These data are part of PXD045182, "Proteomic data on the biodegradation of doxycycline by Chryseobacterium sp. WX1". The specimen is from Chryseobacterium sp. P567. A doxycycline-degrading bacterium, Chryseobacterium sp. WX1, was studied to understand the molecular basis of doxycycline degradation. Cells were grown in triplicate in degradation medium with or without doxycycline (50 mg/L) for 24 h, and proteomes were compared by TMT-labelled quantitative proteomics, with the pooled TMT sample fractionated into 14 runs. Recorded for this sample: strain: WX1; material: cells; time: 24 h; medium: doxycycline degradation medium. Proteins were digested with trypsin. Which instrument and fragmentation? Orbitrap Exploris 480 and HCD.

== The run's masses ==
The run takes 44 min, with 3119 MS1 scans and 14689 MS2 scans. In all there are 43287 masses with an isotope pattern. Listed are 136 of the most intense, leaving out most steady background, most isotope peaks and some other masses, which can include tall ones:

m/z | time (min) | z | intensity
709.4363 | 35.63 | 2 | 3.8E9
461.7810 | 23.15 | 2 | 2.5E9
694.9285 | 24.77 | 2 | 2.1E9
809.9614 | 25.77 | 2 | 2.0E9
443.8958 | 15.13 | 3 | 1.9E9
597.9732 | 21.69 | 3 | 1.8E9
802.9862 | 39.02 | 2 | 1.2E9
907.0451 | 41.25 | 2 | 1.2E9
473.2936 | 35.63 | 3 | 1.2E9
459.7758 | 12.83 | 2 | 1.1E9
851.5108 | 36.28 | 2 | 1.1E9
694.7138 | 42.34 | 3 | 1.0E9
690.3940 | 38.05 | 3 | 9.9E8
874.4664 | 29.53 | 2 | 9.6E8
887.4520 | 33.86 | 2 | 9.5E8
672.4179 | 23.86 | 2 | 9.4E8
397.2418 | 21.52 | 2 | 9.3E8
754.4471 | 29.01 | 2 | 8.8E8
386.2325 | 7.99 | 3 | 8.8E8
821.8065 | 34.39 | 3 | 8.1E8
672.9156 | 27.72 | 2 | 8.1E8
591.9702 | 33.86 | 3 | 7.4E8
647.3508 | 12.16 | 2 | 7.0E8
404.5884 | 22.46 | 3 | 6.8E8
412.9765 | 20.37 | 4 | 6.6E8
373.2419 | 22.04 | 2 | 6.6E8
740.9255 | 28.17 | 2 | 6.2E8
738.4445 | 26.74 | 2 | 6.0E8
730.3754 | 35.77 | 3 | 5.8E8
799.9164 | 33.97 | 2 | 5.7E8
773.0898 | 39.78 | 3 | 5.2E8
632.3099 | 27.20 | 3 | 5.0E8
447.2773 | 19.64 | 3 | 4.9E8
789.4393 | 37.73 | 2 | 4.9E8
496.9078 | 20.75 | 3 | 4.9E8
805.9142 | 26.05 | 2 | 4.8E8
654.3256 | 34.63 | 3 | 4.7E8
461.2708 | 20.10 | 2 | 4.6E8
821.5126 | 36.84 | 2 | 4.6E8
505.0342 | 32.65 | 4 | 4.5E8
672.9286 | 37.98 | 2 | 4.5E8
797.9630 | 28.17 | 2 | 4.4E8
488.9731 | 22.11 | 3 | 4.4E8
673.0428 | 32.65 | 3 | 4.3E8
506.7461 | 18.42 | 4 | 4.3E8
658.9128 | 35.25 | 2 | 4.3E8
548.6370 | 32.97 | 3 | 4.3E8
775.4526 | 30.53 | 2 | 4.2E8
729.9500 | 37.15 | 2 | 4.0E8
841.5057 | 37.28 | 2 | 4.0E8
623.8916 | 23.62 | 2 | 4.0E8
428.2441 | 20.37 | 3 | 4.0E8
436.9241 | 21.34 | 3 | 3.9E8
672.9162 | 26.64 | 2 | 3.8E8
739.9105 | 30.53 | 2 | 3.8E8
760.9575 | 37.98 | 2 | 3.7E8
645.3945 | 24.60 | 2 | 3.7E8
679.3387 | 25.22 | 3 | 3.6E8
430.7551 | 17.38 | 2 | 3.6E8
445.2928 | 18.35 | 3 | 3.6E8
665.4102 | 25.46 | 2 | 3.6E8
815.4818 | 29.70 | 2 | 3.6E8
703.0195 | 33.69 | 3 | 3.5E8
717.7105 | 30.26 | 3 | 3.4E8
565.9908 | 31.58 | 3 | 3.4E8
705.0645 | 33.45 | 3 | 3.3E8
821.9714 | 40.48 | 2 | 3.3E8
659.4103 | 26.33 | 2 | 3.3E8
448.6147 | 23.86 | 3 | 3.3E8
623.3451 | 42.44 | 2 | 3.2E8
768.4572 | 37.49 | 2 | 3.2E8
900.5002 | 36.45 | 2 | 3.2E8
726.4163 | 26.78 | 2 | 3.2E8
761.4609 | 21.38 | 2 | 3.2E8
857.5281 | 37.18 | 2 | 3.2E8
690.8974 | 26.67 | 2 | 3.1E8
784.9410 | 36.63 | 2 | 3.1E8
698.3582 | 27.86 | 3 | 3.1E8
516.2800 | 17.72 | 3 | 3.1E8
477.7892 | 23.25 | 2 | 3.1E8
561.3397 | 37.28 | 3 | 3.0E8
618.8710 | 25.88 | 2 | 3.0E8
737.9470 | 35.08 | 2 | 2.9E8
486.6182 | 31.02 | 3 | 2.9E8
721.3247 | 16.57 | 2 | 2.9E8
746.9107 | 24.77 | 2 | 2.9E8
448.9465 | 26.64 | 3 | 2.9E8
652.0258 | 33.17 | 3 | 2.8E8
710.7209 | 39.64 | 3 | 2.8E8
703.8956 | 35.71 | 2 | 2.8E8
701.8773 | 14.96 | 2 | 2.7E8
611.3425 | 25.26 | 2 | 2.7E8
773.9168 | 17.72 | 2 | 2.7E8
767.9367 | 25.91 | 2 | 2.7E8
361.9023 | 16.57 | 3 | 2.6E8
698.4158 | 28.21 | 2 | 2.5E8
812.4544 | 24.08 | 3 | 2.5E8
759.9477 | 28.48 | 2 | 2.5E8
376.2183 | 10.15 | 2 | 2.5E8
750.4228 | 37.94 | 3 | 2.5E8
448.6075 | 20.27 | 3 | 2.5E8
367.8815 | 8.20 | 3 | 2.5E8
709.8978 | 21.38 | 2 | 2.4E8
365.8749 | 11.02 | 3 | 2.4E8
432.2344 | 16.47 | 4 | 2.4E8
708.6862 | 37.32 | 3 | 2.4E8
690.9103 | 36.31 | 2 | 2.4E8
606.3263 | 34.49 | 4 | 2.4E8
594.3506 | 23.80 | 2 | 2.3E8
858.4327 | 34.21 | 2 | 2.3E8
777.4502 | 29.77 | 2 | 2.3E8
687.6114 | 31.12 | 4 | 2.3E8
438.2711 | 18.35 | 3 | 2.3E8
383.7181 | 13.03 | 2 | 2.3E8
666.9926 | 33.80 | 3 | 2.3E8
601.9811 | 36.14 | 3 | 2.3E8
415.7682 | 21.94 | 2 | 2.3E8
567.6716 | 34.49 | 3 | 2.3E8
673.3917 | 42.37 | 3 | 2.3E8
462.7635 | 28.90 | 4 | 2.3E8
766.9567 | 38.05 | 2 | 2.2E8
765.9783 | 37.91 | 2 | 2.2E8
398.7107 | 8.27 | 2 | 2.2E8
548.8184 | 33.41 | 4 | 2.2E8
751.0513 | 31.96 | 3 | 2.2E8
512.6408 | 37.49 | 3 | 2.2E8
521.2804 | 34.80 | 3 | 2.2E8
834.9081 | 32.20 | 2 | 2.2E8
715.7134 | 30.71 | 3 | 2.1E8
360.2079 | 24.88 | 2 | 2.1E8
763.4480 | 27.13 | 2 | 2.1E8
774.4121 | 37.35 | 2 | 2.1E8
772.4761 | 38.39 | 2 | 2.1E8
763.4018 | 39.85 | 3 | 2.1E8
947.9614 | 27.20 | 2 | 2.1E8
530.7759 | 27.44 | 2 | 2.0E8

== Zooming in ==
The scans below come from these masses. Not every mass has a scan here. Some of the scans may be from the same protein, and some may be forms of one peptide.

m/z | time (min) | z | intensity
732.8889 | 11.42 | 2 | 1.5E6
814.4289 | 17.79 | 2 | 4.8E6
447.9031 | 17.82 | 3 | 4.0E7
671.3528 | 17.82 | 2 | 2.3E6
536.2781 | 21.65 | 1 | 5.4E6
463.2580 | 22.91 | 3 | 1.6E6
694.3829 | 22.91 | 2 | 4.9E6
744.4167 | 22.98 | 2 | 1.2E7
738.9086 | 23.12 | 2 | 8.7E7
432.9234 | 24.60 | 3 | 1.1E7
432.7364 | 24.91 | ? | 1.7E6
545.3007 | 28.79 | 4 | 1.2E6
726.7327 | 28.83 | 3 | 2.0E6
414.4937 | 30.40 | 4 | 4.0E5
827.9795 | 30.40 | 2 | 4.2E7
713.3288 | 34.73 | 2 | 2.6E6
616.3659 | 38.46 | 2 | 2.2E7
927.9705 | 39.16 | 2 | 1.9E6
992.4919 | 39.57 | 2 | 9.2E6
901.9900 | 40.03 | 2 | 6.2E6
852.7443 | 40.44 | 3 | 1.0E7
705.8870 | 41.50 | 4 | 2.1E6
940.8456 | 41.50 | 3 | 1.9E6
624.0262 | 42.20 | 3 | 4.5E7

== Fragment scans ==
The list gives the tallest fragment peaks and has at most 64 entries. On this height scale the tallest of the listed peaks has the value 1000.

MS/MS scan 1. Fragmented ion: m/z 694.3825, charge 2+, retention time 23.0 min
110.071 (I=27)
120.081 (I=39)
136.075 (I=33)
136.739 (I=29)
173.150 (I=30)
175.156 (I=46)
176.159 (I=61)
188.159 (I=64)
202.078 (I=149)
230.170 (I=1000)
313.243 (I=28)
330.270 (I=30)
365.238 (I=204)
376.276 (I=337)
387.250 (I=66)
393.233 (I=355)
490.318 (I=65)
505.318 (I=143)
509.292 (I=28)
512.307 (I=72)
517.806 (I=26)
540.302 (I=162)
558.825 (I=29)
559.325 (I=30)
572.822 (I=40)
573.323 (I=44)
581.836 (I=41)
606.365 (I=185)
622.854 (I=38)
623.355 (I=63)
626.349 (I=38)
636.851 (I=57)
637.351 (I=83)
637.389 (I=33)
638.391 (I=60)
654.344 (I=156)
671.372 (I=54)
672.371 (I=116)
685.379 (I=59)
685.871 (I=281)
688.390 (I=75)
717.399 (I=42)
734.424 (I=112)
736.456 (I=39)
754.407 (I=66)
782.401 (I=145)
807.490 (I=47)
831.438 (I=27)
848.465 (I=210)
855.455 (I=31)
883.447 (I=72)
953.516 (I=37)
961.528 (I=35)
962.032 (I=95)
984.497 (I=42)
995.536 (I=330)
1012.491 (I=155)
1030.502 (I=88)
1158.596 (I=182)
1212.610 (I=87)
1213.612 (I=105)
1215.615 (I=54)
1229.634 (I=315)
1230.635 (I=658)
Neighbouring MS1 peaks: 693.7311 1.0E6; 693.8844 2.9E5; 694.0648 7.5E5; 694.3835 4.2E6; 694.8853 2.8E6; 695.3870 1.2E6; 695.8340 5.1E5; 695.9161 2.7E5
Identified fragments:
376.276 y1
505.318 y2
606.365 y3
734.424 y4
848.465 y5
995.536 y6
393.233 b1
540.302 b2
654.344 b3
782.401 b4
883.447 b5
1012.491 b6
717.399 y4-NH3
831.438 y5-NH3
365.238 a1
512.307 a2
626.349 a3
754.407 a4
855.455 a5
984.497 a6
685.379 precursor-H2O 2+
685.871 precursor-NH3 2+
120.081 Imm-F
136.075 Imm-Y
230.170 whole tag
Candidate sequences:
#1 (+229.16)-YFNQTEK(+229.16) (99%)
Protein: Acyltransferase domain-containing protein (EU348_06885, A0A411DKL9, Chryseobacterium indologenes)

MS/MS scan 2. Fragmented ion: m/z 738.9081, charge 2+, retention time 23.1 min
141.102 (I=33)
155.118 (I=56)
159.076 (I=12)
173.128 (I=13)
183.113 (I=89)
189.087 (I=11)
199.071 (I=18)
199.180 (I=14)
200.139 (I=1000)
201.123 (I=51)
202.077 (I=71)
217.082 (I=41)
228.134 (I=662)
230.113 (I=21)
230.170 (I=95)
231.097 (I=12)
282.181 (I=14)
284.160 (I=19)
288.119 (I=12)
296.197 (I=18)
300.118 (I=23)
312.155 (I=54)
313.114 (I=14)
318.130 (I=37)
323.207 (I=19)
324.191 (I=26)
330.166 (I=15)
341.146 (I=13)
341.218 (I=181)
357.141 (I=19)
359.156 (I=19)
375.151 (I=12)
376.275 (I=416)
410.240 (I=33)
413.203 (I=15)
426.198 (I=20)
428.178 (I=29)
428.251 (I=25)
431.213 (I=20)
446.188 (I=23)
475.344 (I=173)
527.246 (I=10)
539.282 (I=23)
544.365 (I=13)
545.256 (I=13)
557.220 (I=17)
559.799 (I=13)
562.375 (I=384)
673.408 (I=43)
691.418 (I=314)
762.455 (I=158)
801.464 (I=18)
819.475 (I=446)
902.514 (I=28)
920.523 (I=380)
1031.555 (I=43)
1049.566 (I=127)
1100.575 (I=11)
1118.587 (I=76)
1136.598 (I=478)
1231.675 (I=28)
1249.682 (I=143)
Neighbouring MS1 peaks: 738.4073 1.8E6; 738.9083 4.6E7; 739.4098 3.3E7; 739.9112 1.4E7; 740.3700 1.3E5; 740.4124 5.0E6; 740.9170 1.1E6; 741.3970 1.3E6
Identified fragments:
376.275 y1
475.344 y2
562.375 y3
691.418 y4
762.455 y5
819.475 y6
410.240 y6 2+
920.523 y7
1049.566 y8
1136.598 y9
1249.682 y10
228.134 b2
341.218 b3
428.251 b4
544.365 y3-H2O
673.408 y4-H2O
801.464 y6-H2O
902.514 y7-H2O
1031.555 y8-H2O
1118.587 y9-H2O
559.799 y9-H2O 2+
1231.675 y10-H2O
323.207 b3-H2O
324.191 b3-NH3
539.282 b5-H2O
200.139 a2
159.076 int TG
173.128 int IS-CO
183.113 int IS-H2O
189.087 int SE-CO
199.071 int SE-H2O
201.123 int IS
217.082 int SE
230.113 int TGA
231.097 int ET
288.119 int ETG
300.118 int SET-H2O
312.155 int ISE-H2O
318.130 int SET
330.166 int ISE
359.156 int ETGA
375.151 int SETG
431.213 int ISET
230.170 whole tag
Candidate sequences:
#1 NIISETGAESVK(+229.16) (99%)
Protein: GatB/YqeY domain-containing protein (EU348_19545, A0A411DSA0, Chryseobacterium indologenes)

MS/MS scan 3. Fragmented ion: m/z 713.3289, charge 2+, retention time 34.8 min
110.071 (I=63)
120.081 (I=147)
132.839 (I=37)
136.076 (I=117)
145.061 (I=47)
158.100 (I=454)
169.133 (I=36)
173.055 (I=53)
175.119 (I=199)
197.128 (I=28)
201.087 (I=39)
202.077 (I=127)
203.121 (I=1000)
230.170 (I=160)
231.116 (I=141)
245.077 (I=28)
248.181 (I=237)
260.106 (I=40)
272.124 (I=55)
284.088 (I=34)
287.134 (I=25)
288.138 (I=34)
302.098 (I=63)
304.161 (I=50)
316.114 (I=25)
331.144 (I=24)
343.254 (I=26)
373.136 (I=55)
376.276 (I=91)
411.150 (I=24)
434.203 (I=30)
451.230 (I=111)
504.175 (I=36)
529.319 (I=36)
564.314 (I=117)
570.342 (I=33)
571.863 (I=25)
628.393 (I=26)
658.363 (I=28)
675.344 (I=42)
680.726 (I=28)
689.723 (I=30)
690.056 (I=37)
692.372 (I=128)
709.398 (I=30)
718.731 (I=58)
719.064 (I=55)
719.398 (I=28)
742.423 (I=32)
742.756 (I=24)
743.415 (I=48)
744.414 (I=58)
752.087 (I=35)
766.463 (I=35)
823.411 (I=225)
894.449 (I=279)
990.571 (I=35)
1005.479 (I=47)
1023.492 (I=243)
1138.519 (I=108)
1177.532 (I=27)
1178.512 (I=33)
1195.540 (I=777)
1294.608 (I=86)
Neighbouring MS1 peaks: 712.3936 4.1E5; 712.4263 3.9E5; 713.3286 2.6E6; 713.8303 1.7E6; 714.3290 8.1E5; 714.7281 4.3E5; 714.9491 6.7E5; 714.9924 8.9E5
Identified fragments:
175.119 y1
304.161 y2
451.230 y3
564.314 y4
692.372 y5
823.411 y6
894.449 y7
1023.492 y8
1138.519 y9
1195.540 y10
1294.608 y11
231.116 b2
288.138 b3
287.134 y2-NH3
434.203 y3-NH3
675.344 y5-NH3
1005.479 y8-H2O
1177.532 y10-H2O
1178.512 y10-NH3
203.121 a2
145.061 int GD-CO
173.055 int GD
201.087 int EA
245.077 int DE
260.106 int MQ
272.124 int VGD
284.088 int GDE-H2O
302.098 int GDE
316.114 int DEA
331.144 int AMQ
373.136 int GDEA
120.081 Imm-F
Candidate sequences:
#1 MVGDEAMQLFER (99%)
Protein: Tetraacyldisaccharide 4'-kinase (lpxK, A0A411DHL3, Chryseobacterium indologenes)

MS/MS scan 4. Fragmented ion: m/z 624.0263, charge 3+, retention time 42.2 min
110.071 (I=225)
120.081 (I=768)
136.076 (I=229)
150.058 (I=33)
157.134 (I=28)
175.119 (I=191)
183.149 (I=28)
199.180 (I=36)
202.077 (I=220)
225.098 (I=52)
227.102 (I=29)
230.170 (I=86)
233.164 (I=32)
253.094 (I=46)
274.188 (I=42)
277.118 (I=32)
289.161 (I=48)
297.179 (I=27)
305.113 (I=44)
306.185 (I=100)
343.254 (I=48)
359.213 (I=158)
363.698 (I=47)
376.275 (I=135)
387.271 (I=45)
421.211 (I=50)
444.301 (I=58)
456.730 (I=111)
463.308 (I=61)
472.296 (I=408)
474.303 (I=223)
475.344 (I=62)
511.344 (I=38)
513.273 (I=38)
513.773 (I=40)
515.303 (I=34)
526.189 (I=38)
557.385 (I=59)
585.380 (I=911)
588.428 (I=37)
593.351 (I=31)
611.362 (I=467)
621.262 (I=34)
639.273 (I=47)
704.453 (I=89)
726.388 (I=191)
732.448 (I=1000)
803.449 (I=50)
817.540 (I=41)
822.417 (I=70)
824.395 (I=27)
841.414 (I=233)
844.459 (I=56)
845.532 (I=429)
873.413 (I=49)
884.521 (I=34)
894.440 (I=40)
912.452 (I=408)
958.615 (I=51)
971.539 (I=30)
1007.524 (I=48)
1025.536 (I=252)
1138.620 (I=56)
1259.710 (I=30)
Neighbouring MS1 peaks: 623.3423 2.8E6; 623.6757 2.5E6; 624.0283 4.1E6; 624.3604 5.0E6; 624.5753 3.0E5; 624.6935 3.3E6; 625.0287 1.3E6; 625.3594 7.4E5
Identified fragments:
175.119 y1
274.188 y2
387.271 y3
474.303 y4
611.362 y5
306.185 y5 2+
726.388 y6
363.698 y6 2+
841.414 y7
421.211 y7 2+
912.452 y8
456.730 y8 2+
1025.536 y9
513.273 y9 2+
1138.620 y10
359.213 b1
472.296 b2
585.380 b3
732.448 b4
845.532 b5
958.615 b6
1259.710 b9
593.351 y5-H2O
297.179 y5-H2O 2+
824.395 y7-NH3
894.440 y8-H2O
1007.524 y9-H2O
444.301 a2
557.385 a3
704.453 a4
817.540 a5
225.098 int HS
253.094 int DH
110.071 Imm-H
120.081 Imm-F
230.170 whole tag
513.773 y9 2+ isotope
Candidate sequences:
#1 (+229.16)-EIIFLLADDHSIVR (99%)
Protein: Response regulator transcription factor (EU348_07440, A0A411DTZ8, Chryseobacterium indologenes)

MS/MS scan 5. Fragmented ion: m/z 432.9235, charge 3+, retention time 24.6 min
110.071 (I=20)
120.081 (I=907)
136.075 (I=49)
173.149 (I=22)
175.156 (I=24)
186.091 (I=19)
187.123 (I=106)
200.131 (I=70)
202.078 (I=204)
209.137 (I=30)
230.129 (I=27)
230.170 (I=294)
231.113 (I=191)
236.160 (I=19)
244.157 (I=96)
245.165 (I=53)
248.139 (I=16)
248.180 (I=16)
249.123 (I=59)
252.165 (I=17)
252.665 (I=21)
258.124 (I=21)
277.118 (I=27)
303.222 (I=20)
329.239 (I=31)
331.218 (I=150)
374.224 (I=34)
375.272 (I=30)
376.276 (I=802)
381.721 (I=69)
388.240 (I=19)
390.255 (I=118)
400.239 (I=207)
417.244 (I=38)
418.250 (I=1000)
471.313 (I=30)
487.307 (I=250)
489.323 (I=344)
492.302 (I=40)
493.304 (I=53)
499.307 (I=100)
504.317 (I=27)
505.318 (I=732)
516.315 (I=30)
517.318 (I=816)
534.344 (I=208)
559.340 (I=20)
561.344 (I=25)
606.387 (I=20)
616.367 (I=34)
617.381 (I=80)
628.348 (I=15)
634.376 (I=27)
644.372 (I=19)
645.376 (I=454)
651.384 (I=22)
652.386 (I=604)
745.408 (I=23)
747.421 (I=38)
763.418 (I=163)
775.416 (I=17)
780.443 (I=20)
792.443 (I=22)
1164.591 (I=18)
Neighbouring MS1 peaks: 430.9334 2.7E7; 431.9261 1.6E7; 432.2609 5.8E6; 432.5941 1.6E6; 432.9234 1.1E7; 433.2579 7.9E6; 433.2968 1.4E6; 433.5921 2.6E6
Identified fragments:
376.276 y1
505.318 y2
652.386 y3
780.443 y4
331.218 b1
418.250 b2
517.318 b3
645.376 b4
792.443 b5
487.307 y2-H2O
244.157 y2-H2O 2+
634.376 y3-H2O
763.418 y4-NH3
381.721 y4-H2O 2+
400.239 b2-H2O
499.307 b3-H2O
628.348 b4-NH3
775.416 b5-NH3
303.222 a1
390.255 a2
489.323 a3
617.381 a4
249.123 int FE-CO
277.118 int FE
120.081 Imm-F
230.170 whole tag
Candidate sequences:
#1 (+229.16)-TSVQFEK(+229.16) (90%)
Protein: DUF1599 domain-containing protein (EG352_21685, A0AAD1DY31, Chryseobacterium indologenes)

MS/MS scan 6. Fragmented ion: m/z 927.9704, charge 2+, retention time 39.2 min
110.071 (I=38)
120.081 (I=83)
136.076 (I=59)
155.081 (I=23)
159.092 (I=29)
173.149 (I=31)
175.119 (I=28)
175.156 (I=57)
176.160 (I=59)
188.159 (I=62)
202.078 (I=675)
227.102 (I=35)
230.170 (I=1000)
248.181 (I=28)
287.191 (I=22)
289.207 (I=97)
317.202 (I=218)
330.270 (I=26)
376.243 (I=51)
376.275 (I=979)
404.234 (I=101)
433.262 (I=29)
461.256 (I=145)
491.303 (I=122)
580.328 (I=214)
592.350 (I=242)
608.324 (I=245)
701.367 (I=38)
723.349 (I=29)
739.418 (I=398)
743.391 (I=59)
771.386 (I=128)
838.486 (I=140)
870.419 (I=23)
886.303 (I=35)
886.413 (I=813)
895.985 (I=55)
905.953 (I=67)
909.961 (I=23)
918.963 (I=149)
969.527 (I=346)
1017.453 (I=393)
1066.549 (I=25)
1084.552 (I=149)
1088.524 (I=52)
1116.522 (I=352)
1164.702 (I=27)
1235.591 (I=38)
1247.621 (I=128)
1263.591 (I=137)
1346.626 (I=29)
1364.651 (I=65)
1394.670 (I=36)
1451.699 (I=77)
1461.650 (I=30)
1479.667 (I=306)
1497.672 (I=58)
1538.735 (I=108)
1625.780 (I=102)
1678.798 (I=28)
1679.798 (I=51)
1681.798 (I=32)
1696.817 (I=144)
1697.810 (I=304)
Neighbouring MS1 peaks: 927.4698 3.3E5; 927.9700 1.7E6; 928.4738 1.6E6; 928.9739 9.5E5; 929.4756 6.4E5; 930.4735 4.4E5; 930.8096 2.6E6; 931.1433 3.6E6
Identified fragments:
376.275 y1
491.303 y2
592.350 y3
739.418 y4
838.486 y5
969.527 y6
1084.552 y7
1247.621 y8
1451.699 y10
1538.735 y11
317.202 b1
404.234 b2
461.256 b3
608.324 b4
771.386 b5
886.413 b6
1017.453 b7
1116.522 b8
1263.591 b9
1479.667 b11
1066.549 y7-H2O
1346.626 b10-H2O
1461.650 b11-H2O
289.207 a1
376.243 a2
433.262 a3
580.328 a4
743.391 a5
1088.524 a8
1235.591 a9
918.963 precursor-H2O 2+
120.081 Imm-F
136.076 Imm-Y
230.170 whole tag
Candidate sequences:
#1 (+229.16)-SSGFYDMVFTDK(+229.16) (99%)
Protein: Acyltransferase domain-containing protein (EU348_06885, A0A411DKL9, Chryseobacterium indologenes)

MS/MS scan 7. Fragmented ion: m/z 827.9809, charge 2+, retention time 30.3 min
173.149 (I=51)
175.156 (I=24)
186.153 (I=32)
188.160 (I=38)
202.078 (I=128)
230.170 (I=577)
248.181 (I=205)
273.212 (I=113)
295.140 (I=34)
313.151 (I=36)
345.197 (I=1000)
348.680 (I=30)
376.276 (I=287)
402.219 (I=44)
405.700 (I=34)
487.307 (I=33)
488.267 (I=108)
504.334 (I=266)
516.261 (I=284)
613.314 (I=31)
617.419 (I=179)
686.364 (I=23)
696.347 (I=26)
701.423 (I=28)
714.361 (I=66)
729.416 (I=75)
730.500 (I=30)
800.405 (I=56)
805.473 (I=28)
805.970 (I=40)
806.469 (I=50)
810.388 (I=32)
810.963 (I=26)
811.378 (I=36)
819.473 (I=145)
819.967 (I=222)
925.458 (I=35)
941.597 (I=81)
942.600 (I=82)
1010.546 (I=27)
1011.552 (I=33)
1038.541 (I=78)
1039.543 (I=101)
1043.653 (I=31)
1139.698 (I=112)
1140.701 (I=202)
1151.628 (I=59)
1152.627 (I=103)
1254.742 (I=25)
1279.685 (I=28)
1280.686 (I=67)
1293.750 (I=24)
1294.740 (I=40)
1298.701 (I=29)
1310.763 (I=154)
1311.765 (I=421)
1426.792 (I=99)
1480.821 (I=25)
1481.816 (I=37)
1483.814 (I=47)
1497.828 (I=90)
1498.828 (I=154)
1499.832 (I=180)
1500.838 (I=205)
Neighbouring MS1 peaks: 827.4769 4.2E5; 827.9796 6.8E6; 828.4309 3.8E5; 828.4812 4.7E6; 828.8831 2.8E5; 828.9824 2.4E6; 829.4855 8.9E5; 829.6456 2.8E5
Identified fragments:
376.276 y1
504.334 y2
617.419 y3
730.500 y4
941.597 y6
1139.698 y8
1310.763 y10
345.197 b1
402.219 b2
516.261 b3
613.314 b4
714.361 b5
925.458 b7
1038.541 b8
1151.628 b9
1279.685 b10
487.307 y2-NH3
696.347 b5-H2O
810.388 b6-H2O
811.378 b6-NH3
488.267 a3
686.364 a5
1010.546 a8
819.473 precursor-NH3 2+
295.140 int NPT-H2O
313.151 int NPT
230.170 whole tag
819.967 precursor-NH3 2+ isotope
942.600 y6 isotope
1011.552 a8 isotope
Candidate sequences:
#1 (+229.16)-N(+0.98)GNPTNPLLQK(+229.16) (99%)
Protein: Tetratricopeptide repeat protein (EU348_12335, A0A411DNQ3, Chryseobacterium indologenes)

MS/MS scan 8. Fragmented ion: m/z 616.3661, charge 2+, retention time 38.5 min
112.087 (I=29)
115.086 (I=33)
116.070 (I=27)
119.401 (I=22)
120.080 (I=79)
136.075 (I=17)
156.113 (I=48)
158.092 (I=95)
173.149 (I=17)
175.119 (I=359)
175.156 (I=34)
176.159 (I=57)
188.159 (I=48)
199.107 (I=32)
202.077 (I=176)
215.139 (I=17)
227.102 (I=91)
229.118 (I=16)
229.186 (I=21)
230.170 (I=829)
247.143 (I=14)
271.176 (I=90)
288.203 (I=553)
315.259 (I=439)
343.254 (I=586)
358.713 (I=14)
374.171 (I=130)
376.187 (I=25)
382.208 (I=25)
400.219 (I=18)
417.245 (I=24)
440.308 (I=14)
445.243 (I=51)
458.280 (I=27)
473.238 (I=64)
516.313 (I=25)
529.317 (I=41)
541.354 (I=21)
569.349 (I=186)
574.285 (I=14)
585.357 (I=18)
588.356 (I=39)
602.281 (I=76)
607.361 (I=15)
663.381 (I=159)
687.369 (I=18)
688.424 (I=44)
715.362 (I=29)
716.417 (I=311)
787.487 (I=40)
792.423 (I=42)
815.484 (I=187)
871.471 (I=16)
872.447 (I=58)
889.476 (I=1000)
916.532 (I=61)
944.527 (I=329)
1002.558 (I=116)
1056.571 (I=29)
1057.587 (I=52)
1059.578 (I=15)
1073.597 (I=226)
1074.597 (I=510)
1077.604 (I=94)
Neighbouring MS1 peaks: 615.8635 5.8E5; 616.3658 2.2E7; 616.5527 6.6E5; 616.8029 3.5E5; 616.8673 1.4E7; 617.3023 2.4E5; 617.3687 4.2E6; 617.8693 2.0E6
Identified fragments:
175.119 y1
288.203 y2
417.245 y3
516.313 y4
663.381 y5
792.423 y6
889.476 y7
445.243 y7 2+
343.254 b1
440.308 b2
569.349 b3
716.417 b4
815.484 b5
944.527 b6
158.092 y1-NH3
271.176 y2-NH3
400.219 y3-NH3
871.471 y7-H2O
872.447 y7-NH3
315.259 a1
541.354 a3
688.424 a4
787.487 a5
916.532 a6
607.361 precursor-H2O 2+
199.107 int PE-CO
227.102 int PE
229.118 int VE
247.143 int FV
374.171 int PEF
376.187 int EFV
473.238 int PEFV
602.281 int PEFVE
715.362 int PEFVEL
112.087 Imm-R-NH3
120.080 Imm-F
230.170 whole tag
Candidate sequences:
#1 (+229.16)-LPEFVELR (99%)
Protein: TetR/AcrR family transcriptional regulator (EG352_17935, A0A1Z3W7V5, Chryseobacterium indologenes)

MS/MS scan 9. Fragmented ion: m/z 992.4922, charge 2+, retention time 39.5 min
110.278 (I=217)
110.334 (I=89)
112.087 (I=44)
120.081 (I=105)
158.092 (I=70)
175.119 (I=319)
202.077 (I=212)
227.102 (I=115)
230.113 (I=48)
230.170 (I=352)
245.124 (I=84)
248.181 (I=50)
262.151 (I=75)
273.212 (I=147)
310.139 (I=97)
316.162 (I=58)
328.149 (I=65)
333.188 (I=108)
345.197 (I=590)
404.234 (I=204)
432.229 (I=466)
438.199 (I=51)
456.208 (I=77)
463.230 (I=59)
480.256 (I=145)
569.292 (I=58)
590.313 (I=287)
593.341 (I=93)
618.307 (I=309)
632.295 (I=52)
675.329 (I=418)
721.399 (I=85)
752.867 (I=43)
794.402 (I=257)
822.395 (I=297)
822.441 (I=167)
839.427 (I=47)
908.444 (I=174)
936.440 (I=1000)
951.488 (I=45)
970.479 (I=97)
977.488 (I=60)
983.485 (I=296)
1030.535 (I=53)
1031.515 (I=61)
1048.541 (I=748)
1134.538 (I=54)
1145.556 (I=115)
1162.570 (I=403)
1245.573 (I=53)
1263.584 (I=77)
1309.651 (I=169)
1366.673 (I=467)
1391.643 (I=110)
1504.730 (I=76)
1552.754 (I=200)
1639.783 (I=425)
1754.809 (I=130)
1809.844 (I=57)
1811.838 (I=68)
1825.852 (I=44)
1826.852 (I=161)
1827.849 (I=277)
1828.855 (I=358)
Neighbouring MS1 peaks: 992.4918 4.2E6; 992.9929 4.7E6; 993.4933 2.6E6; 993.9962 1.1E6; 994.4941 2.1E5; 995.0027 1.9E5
Identified fragments:
175.119 y1
262.151 y2
333.188 y3
480.256 y4
593.341 y5
721.399 y6
822.441 y7
951.488 y8
1048.541 y9
1309.651 y11
1366.673 y12
1552.754 y13
1639.783 y14
345.197 b1
432.229 b2
618.307 b3
675.329 b4
822.395 b5
936.440 b6
1263.584 b9
1391.643 b10
1504.730 b11
158.092 y1-NH3
245.124 y2-NH3
316.162 y3-NH3
463.230 y4-NH3
1030.535 y9-H2O
1031.515 y9-NH3
1145.556 y10-NH3
1245.573 b9-H2O
404.234 a2
590.313 a3
794.402 a5
908.444 a6
983.485 precursor-H2O 2+
227.102 int PE
230.113 int TQ
310.139 int PET-H2O
328.149 int PET
456.208 int PETQ
569.292 int PETQL
112.087 Imm-R-NH3
120.081 Imm-F
230.170 whole tag
Candidate sequences:
#1 (+229.16)-DSWGFNPETQLFASR (99%)
Protein: S9 family peptidase (EU348_09810, A0A411DM74, Chryseobacterium indologenes)

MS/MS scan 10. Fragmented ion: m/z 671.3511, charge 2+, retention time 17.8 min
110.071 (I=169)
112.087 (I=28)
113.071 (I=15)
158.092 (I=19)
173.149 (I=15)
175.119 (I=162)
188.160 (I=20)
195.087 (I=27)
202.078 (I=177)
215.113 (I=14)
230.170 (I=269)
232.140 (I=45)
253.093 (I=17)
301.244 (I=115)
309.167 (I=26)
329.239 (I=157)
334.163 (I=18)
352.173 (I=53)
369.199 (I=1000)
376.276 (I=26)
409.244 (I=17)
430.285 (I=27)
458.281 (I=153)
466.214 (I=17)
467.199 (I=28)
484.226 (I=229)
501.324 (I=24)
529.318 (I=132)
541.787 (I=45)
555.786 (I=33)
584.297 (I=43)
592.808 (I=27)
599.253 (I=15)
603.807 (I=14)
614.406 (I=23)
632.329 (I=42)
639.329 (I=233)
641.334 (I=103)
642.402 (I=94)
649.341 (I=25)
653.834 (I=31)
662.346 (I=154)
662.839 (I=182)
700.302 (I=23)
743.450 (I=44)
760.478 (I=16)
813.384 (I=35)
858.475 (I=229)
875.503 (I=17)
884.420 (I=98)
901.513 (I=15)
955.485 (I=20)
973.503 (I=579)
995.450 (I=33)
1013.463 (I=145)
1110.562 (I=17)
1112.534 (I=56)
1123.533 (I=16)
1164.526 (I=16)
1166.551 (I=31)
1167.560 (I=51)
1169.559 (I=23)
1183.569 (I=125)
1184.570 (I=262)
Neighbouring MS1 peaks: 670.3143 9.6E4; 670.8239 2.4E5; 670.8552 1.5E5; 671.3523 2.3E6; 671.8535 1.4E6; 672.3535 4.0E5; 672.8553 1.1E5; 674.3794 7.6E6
Identified fragments:
175.119 y1
232.140 y2
369.199 y3
484.226 y4
599.253 y5
700.302 y6
813.384 y7
884.420 y8
1013.463 y9
329.239 b1
458.281 b2
529.318 b3
642.402 b4
743.450 b5
858.475 b6
973.503 b7
1110.562 b8
555.786 b8 2+
584.297 b9 2+
158.092 y1-NH3
215.113 y2-NH3
352.173 y3-NH3
466.214 y4-H2O
467.199 y4-NH3
995.450 y9-H2O
955.485 b7-H2O
301.244 a1
430.285 a2
501.324 a3
614.406 a4
662.346 precursor-H2O 2+
662.839 precursor-NH3 2+
195.087 int HG
253.093 int DH
110.071 Imm-H
112.087 Imm-R-NH3
230.170 whole tag
Candidate sequences:
#1 (+229.16)-VEALTDDHGR (99%)
Protein: Carboxypeptidase regulatory-like domain-containing protein (EU348_18815, A0A411DU73, Chryseobacterium indologenes)

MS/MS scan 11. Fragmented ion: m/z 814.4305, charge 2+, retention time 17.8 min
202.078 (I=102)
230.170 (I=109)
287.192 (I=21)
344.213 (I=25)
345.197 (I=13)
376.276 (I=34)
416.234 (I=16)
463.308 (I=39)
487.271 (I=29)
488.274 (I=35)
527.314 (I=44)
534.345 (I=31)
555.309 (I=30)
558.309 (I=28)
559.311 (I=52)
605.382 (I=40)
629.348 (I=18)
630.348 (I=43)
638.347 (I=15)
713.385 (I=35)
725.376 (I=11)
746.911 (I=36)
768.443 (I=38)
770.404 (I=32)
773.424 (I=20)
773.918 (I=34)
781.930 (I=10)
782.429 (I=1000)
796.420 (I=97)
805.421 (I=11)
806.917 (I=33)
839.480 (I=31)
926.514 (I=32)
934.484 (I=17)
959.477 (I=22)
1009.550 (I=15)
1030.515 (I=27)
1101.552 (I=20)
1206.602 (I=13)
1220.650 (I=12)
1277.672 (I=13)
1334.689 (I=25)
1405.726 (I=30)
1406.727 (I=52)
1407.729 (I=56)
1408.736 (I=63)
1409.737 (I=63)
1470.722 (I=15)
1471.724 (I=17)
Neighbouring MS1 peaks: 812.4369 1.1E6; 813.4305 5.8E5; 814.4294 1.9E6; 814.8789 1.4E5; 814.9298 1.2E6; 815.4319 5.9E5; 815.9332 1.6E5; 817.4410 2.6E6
Identified fragments:
376.276 y1
463.308 y2
534.345 y3
605.382 y4
768.443 y5
839.480 y6
926.514 y7
287.192 b1
344.213 b2
555.309 b4
1009.550 y8-CH4SO
1220.650 y10-CH4SO
1277.672 y11-CH4SO
638.347 b5-CH4SO
725.376 b6-CH4SO
796.420 b7-CH4SO
959.477 b8-CH4SO
1030.515 b9-CH4SO
1101.552 b10-CH4SO
527.314 a4
782.429 precursor-CH4SO 2+
805.421 precursor-H2O 2+
230.170 whole tag
Candidate sequences:
#1 (+229.16)-GGPNM(+15.99)SAYAASK(+229.16) (90%)
Protein: 3-ketoacyl-ACP reductase (EG352_20690, A0AAD0YZP6, Chryseobacterium indologenes)

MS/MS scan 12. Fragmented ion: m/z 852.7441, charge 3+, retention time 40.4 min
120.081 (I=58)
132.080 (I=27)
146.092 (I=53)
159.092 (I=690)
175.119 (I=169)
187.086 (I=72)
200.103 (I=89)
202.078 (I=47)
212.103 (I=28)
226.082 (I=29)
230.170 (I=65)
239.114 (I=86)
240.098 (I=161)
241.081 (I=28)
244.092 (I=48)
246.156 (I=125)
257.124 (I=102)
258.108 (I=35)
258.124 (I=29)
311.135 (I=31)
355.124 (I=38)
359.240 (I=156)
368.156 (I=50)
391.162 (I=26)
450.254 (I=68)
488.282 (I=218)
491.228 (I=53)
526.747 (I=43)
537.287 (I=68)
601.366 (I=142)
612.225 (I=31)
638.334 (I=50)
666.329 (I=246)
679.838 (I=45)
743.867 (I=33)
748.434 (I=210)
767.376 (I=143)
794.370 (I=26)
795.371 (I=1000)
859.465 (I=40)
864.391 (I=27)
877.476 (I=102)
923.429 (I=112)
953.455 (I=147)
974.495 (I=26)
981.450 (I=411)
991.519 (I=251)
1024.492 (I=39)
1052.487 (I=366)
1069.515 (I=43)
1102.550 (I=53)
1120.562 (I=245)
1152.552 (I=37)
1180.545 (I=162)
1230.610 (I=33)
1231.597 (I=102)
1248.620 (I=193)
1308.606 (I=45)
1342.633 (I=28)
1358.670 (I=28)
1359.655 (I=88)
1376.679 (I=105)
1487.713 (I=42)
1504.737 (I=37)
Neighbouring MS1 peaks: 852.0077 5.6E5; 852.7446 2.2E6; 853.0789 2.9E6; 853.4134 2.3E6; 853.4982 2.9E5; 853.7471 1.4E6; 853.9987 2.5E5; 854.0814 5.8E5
Identified fragments:
175.119 y1
246.156 y2
359.240 y3
488.282 y4
601.366 y5
748.434 y6
877.476 y7
991.519 y8
1120.562 y9
1248.620 y10
1376.679 y11
1504.737 y12
450.254 b2
537.287 b3
666.329 b4
795.371 b5
981.450 b6
1052.487 b7
1180.545 b8
1308.606 b9
859.465 y7-H2O
974.495 y8-NH3
1102.550 y9-H2O
1230.610 y10-H2O
1231.597 y10-NH3
1358.670 y11-H2O
1359.655 y11-NH3
679.838 y11-H2O 2+
1487.713 y12-NH3
743.867 y12-H2O 2+
638.334 a4
767.376 a5
953.455 a6
1024.492 a7
1152.552 a8
200.103 int AQ
226.082 int EN-H2O
240.098 int QE-H2O
244.092 int EN
257.124 int QQ
258.108 int QE
258.124 int WA
391.162 int NEF
120.081 Imm-F
159.092 Imm-W
230.170 whole tag
Candidate sequences:
#1 (+229.16)-GYSEEWAQQQENEFIELAR (99%)
Protein: Glycerol-3-phosphate dehydrogenase/oxidase (EU348_12305, A0A411DNH3, Chryseobacterium indologenes)

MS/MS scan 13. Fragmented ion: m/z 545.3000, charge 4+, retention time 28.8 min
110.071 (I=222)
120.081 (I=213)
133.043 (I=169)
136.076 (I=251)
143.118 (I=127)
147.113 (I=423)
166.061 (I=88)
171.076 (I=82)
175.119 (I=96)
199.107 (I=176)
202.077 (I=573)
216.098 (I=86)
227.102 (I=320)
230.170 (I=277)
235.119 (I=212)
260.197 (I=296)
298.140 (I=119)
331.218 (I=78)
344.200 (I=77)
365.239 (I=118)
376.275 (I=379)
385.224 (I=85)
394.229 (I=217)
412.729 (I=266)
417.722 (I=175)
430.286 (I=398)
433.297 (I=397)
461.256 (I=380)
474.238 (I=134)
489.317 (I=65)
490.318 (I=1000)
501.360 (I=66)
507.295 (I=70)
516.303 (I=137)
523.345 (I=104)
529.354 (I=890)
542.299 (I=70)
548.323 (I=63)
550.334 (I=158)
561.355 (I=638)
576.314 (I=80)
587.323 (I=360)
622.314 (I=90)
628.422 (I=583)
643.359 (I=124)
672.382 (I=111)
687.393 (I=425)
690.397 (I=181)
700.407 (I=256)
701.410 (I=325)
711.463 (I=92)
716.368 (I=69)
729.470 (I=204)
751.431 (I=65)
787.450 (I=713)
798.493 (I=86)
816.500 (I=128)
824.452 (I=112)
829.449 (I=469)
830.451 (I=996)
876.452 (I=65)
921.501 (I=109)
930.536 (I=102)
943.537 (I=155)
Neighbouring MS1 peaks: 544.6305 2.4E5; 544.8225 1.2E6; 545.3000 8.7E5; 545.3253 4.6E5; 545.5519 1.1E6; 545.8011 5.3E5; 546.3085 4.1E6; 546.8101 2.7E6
Identified fragments:
376.275 y1
433.297 y2
490.318 y3
561.355 y4
690.397 y5
787.450 y6
394.229 y6 2+
331.218 b1
430.286 b2
529.354 b3
628.422 b4
729.470 b5
816.500 b6
930.536 b7
672.382 y5-H2O
385.224 y6-H2O 2+
711.463 b5-H2O
798.493 b6-H2O
501.360 a3
199.107 int PE-CO
216.098 int NT
227.102 int PE
298.140 int PEA
133.043 Imm-C(cam)
230.170 whole tag
Candidate sequences:
#1 (+229.16)-TVVVTSNTSC(+57.02)LPEAGGK(+229.16) (99%)
Protein: Glycosyltransferase family 1 protein (EG352_02540, A0AAD0YQ25, Chryseobacterium indologenes)

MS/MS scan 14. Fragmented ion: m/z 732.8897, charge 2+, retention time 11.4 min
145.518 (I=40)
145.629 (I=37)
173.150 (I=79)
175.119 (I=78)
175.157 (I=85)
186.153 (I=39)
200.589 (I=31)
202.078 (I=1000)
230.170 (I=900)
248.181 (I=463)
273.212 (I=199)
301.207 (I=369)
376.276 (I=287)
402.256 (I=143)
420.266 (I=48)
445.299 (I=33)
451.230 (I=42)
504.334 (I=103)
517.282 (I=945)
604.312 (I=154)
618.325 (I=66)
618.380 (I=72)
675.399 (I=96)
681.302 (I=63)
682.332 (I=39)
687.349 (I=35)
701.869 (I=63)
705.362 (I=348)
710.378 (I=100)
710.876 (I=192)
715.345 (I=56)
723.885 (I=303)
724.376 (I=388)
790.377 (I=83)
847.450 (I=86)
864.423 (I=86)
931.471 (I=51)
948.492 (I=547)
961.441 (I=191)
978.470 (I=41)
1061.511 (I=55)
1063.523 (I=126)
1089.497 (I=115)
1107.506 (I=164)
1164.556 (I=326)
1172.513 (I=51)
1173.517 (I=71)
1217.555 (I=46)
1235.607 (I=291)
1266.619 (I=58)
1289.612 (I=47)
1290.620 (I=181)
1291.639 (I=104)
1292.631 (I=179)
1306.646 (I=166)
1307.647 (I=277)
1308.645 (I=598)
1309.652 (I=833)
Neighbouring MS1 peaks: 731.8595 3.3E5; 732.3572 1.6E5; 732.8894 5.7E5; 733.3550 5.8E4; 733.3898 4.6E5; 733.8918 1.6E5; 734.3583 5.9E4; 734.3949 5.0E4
Identified fragments:
376.276 y1
504.334 y2
618.380 y3
675.399 y4
847.450 y6
948.492 y7
1063.523 y8
301.207 b1
402.256 b2
517.282 b3
618.325 b4
790.377 b6
961.441 b8
1089.497 b9
931.471 y7-NH3
715.345 b5-H2O
273.212 a1
1061.511 a9
723.885 precursor-H2O 2+
724.376 precursor-NH3 2+
230.170 whole tag
Candidate sequences:
#1 (+229.16)-ATDTDGGNQK(+229.16) (99%)
Protein: S9 family peptidase (EU348_09810, A0A411DM74, Chryseobacterium indologenes)

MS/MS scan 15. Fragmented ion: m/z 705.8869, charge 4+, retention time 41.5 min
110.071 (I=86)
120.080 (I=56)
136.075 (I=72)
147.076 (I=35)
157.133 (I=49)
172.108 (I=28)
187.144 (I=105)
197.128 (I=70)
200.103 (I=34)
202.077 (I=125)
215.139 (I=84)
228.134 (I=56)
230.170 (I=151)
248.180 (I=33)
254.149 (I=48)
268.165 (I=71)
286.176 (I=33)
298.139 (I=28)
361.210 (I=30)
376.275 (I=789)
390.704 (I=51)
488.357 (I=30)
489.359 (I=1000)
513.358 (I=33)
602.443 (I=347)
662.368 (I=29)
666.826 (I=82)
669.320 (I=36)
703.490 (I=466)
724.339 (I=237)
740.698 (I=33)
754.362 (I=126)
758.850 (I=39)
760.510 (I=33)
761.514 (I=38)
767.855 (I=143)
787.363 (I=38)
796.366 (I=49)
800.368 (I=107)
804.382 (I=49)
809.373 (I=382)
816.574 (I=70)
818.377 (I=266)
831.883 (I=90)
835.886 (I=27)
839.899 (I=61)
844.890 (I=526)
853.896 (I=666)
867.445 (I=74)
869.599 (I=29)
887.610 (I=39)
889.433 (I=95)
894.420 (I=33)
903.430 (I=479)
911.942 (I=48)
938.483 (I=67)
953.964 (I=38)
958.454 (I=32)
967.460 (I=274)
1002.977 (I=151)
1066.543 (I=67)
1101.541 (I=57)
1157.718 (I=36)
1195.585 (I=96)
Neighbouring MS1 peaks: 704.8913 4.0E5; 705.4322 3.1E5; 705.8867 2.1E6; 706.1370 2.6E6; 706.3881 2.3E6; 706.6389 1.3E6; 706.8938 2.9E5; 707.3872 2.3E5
Identified fragments:
376.275 y1
489.359 y2
602.443 y3
703.490 y4
816.574 y5
887.610 y6
361.210 b1
754.362 b4
867.445 b5
938.483 b6
1066.543 b7
1195.585 b8
666.826 b9 2+
724.339 b10 2+
767.855 b11 2+
818.377 b12 2+
853.896 b13 2+
903.430 b14 2+
967.460 b15 2+
1002.977 b16 2+
869.599 y6-H2O
758.850 b11-H2O 2+
809.373 b12-H2O 2+
844.890 b13-H2O 2+
894.420 b14-H2O 2+
958.454 b15-H2O 2+
172.108 int AQ-CO
187.144 int LT-CO
197.128 int LT-H2O
200.103 int AQ
215.139 int LT
228.134 int VQ
268.165 int ALT-H2O
286.176 int ALT
110.071 Imm-H
136.075 Imm-Y
230.170 whole tag
Candidate sequences:
#1 (+229.16)-MYTELAQEHDSTAVQALTLLK(+229.16) (99%)
Protein: MarR family transcriptional regulator (AOB46_11060, A0A0N0ZWX0, Chryseobacterium indologenes)

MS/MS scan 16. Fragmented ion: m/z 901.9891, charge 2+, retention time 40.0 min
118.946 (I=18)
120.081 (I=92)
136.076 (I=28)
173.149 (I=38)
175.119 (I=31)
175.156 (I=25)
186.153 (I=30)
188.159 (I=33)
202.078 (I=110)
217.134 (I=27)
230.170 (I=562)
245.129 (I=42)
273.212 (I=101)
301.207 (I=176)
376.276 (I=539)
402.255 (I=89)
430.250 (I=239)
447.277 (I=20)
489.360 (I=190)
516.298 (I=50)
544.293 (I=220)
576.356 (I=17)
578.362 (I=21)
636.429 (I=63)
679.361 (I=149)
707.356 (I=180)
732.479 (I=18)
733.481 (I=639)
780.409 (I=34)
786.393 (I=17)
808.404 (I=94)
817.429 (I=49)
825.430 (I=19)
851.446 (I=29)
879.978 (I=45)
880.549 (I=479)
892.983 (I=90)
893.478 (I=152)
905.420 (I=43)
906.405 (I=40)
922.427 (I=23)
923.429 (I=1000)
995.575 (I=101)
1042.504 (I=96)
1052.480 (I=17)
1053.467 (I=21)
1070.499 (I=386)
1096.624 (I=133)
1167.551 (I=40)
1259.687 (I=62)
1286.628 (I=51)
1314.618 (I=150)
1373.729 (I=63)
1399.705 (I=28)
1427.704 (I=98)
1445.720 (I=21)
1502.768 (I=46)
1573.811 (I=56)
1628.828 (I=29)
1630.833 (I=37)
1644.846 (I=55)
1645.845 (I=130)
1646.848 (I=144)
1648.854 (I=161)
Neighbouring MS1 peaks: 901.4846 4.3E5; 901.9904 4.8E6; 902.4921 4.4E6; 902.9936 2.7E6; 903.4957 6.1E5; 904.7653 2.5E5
Identified fragments:
376.276 y1
489.360 y2
636.429 y3
733.481 y4
880.549 y5
1096.624 y7
1259.687 y8
1373.729 y9
1502.768 y10
301.207 b1
430.250 b2
544.293 b3
707.356 b4
923.429 b6
1070.499 b7
1167.551 b8
1314.618 b9
1427.704 b10
905.420 b6-H2O
906.405 b6-NH3
1052.480 b7-H2O
1053.467 b7-NH3
273.212 a1
402.255 a2
516.298 a3
679.361 a4
1042.504 a7
1286.628 a9
1399.705 a10
892.983 precursor-H2O 2+
893.478 precursor-NH3 2+
217.134 int FP-CO
245.129 int FP
120.081 Imm-F
136.076 Imm-Y
230.170 whole tag
Candidate sequences:
#1 (+229.16)-AENYSEFPFIK(+229.16) (99%)
Protein: a variant or close relative of Tetratricopeptide repeat protein (EU348_12335, A0A411DNQ3, Chryseobacterium indologenes)

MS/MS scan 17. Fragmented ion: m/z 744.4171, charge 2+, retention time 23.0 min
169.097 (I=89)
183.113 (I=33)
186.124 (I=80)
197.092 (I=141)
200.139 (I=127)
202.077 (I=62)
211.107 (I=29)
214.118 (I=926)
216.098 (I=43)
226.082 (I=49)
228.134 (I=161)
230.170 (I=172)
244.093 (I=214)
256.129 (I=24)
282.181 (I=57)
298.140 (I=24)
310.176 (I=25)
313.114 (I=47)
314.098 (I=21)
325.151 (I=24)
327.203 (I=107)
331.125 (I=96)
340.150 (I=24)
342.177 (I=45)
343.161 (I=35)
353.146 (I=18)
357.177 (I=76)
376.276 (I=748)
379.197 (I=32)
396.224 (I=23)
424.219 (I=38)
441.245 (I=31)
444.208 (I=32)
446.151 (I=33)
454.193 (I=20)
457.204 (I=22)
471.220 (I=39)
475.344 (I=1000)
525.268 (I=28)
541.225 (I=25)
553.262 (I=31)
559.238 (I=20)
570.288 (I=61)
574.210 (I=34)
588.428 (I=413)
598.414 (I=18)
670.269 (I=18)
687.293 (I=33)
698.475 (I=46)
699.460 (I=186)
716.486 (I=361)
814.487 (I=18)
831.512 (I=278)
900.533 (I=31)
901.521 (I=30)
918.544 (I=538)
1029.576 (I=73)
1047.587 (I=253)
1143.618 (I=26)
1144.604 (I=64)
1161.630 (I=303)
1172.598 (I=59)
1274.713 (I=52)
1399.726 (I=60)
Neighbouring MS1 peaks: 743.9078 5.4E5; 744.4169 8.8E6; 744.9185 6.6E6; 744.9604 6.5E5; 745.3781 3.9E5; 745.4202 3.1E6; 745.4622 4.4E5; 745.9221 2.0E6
Identified fragments:
376.276 y1
475.344 y2
588.428 y3
716.486 y4
831.512 y5
918.544 y6
1047.587 y7
1161.630 y8
1274.713 y9
214.118 b2
327.203 b3
441.245 b4
570.288 b5
698.475 y4-H2O
699.460 y4-NH3
814.487 y5-NH3
900.533 y6-H2O
901.521 y6-NH3
1029.576 y7-H2O
1143.618 y8-H2O
1144.604 y8-NH3
197.092 b2-NH3
310.176 b3-NH3
424.219 b4-NH3
553.262 b5-NH3
186.124 a2
200.139 int NI-CO
216.098 int NE-CO
226.082 int NE-H2O
228.134 int NI
244.093 int NE
313.114 int NES-H2O
331.125 int NES
342.177 int NIN
357.177 int INE
444.208 int INES
446.151 int NESD
471.220 int NINE
230.170 whole tag
Candidate sequences:
#1 VNINESDQIVK(+229.16) (99%)
Protein: S9 family peptidase (EU348_09810, A0A411DM74, Chryseobacterium indologenes)

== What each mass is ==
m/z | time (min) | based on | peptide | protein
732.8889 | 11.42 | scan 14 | (+229.16)-ATDTDGGNQK(+229.16) | S9 family peptidase (A0A411DM74)
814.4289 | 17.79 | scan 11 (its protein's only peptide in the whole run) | (+229.16)-GGPNM(+15.99)SAYAASK(+229.16) | 3-ketoacyl-ACP reductase (A0AAD0YZP6) (rests on one peptide)
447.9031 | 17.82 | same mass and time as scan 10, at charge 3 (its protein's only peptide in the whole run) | (+229.16)-VEALTDDHGR | Carboxypeptidase regulatory-like domain-containing protein (A0A411DU73) (rests on one peptide)
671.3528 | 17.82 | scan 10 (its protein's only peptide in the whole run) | (+229.16)-VEALTDDHGR | Carboxypeptidase regulatory-like domain-containing protein (A0A411DU73) (rests on one peptide)
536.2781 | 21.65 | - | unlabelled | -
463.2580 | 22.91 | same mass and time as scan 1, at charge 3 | (+229.16)-YFNQTEK(+229.16) | Acyltransferase domain-containing protein (A0A411DKL9)
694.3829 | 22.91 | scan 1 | (+229.16)-YFNQTEK(+229.16) | Acyltransferase domain-containing protein (A0A411DKL9)
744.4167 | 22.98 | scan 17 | VNINESDQIVK(+229.16) | S9 family peptidase (A0A411DM74)
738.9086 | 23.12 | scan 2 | NIISETGAESVK(+229.16) | GatB/YqeY domain-containing protein (A0A411DSA0)
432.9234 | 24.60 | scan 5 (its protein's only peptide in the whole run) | (+229.16)-TSVQFEK(+229.16) | DUF1599 domain-containing protein (A0AAD1DY31) (rests on one peptide)
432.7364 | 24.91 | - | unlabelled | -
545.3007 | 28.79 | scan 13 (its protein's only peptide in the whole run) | (+229.16)-TVVVTSNTSC(+57.02)LPEAGGK(+229.16) | Glycosyltransferase family 1 protein (A0AAD0YQ25) (rests on one peptide)
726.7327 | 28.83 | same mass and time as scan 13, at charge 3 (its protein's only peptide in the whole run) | (+229.16)-TVVVTSNTSC(+57.02)LPEAGGK(+229.16) | Glycosyltransferase family 1 protein (A0AAD0YQ25) (rests on one peptide)
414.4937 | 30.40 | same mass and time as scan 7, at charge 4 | (+229.16)-N(+0.98)GNPTNPLLQK(+229.16) | Tetratricopeptide repeat protein (A0A411DNQ3)
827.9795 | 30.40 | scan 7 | (+229.16)-N(+0.98)GNPTNPLLQK(+229.16) | Tetratricopeptide repeat protein (A0A411DNQ3)
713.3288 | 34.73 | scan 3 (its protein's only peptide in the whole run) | MVGDEAMQLFER | lpxK (rests on one peptide)
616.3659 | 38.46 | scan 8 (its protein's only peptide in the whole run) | (+229.16)-LPEFVELR | TetR/AcrR family transcriptional regulator (A0A1Z3W7V5) (rests on one peptide)
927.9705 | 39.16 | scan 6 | (+229.16)-SSGFYDMVFTDK(+229.16) | Acyltransferase domain-containing protein (A0A411DKL9)
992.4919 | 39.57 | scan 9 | (+229.16)-DSWGFNPETQLFASR | S9 family peptidase (A0A411DM74)
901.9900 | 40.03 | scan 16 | (+229.16)-AENYSEFPFIK(+229.16) | a variant or close relative of Tetratricopeptide repeat protein (A0A411DNQ3)
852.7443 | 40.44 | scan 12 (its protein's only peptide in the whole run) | (+229.16)-GYSEEWAQQQENEFIELAR | Glycerol-3-phosphate dehydrogenase/oxidase (A0A411DNH3) (rests on one peptide)
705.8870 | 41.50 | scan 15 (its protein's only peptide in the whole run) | (+229.16)-MYTELAQEHDSTAVQALTLLK(+229.16) | MarR family transcriptional regulator (A0A0N0ZWX0) (rests on one peptide)
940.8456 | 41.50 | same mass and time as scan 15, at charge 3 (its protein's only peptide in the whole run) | (+229.16)-MYTELAQEHDSTAVQALTLLK(+229.16) | MarR family transcriptional regulator (A0A0N0ZWX0) (rests on one peptide)
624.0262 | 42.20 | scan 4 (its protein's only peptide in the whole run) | (+229.16)-EIIFLLADDHSIVR | Response regulator transcription factor (A0A411DTZ8) (rests on one peptide)

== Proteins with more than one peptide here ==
- Scans 1 and 6: 2 peptides of Acyltransferase domain-containing protein (EU348_06885, A0A411DKL9, Chryseobacterium indologenes). These scans cover residues 1235-1241 and 1335-1346 of its 1416 residues.
- Scans 7 and 16: 2 peptides of Tetratricopeptide repeat protein (EU348_12335, A0A411DNQ3, Chryseobacterium indologenes) or of its close relatives.
- Scans 9, 14 and 17: 3 peptides of S9 family peptidase (EU348_09810, A0A411DM74, Chryseobacterium indologenes). These scans cover residues 139-148, 450-464 and 613-623 of its 667 residues.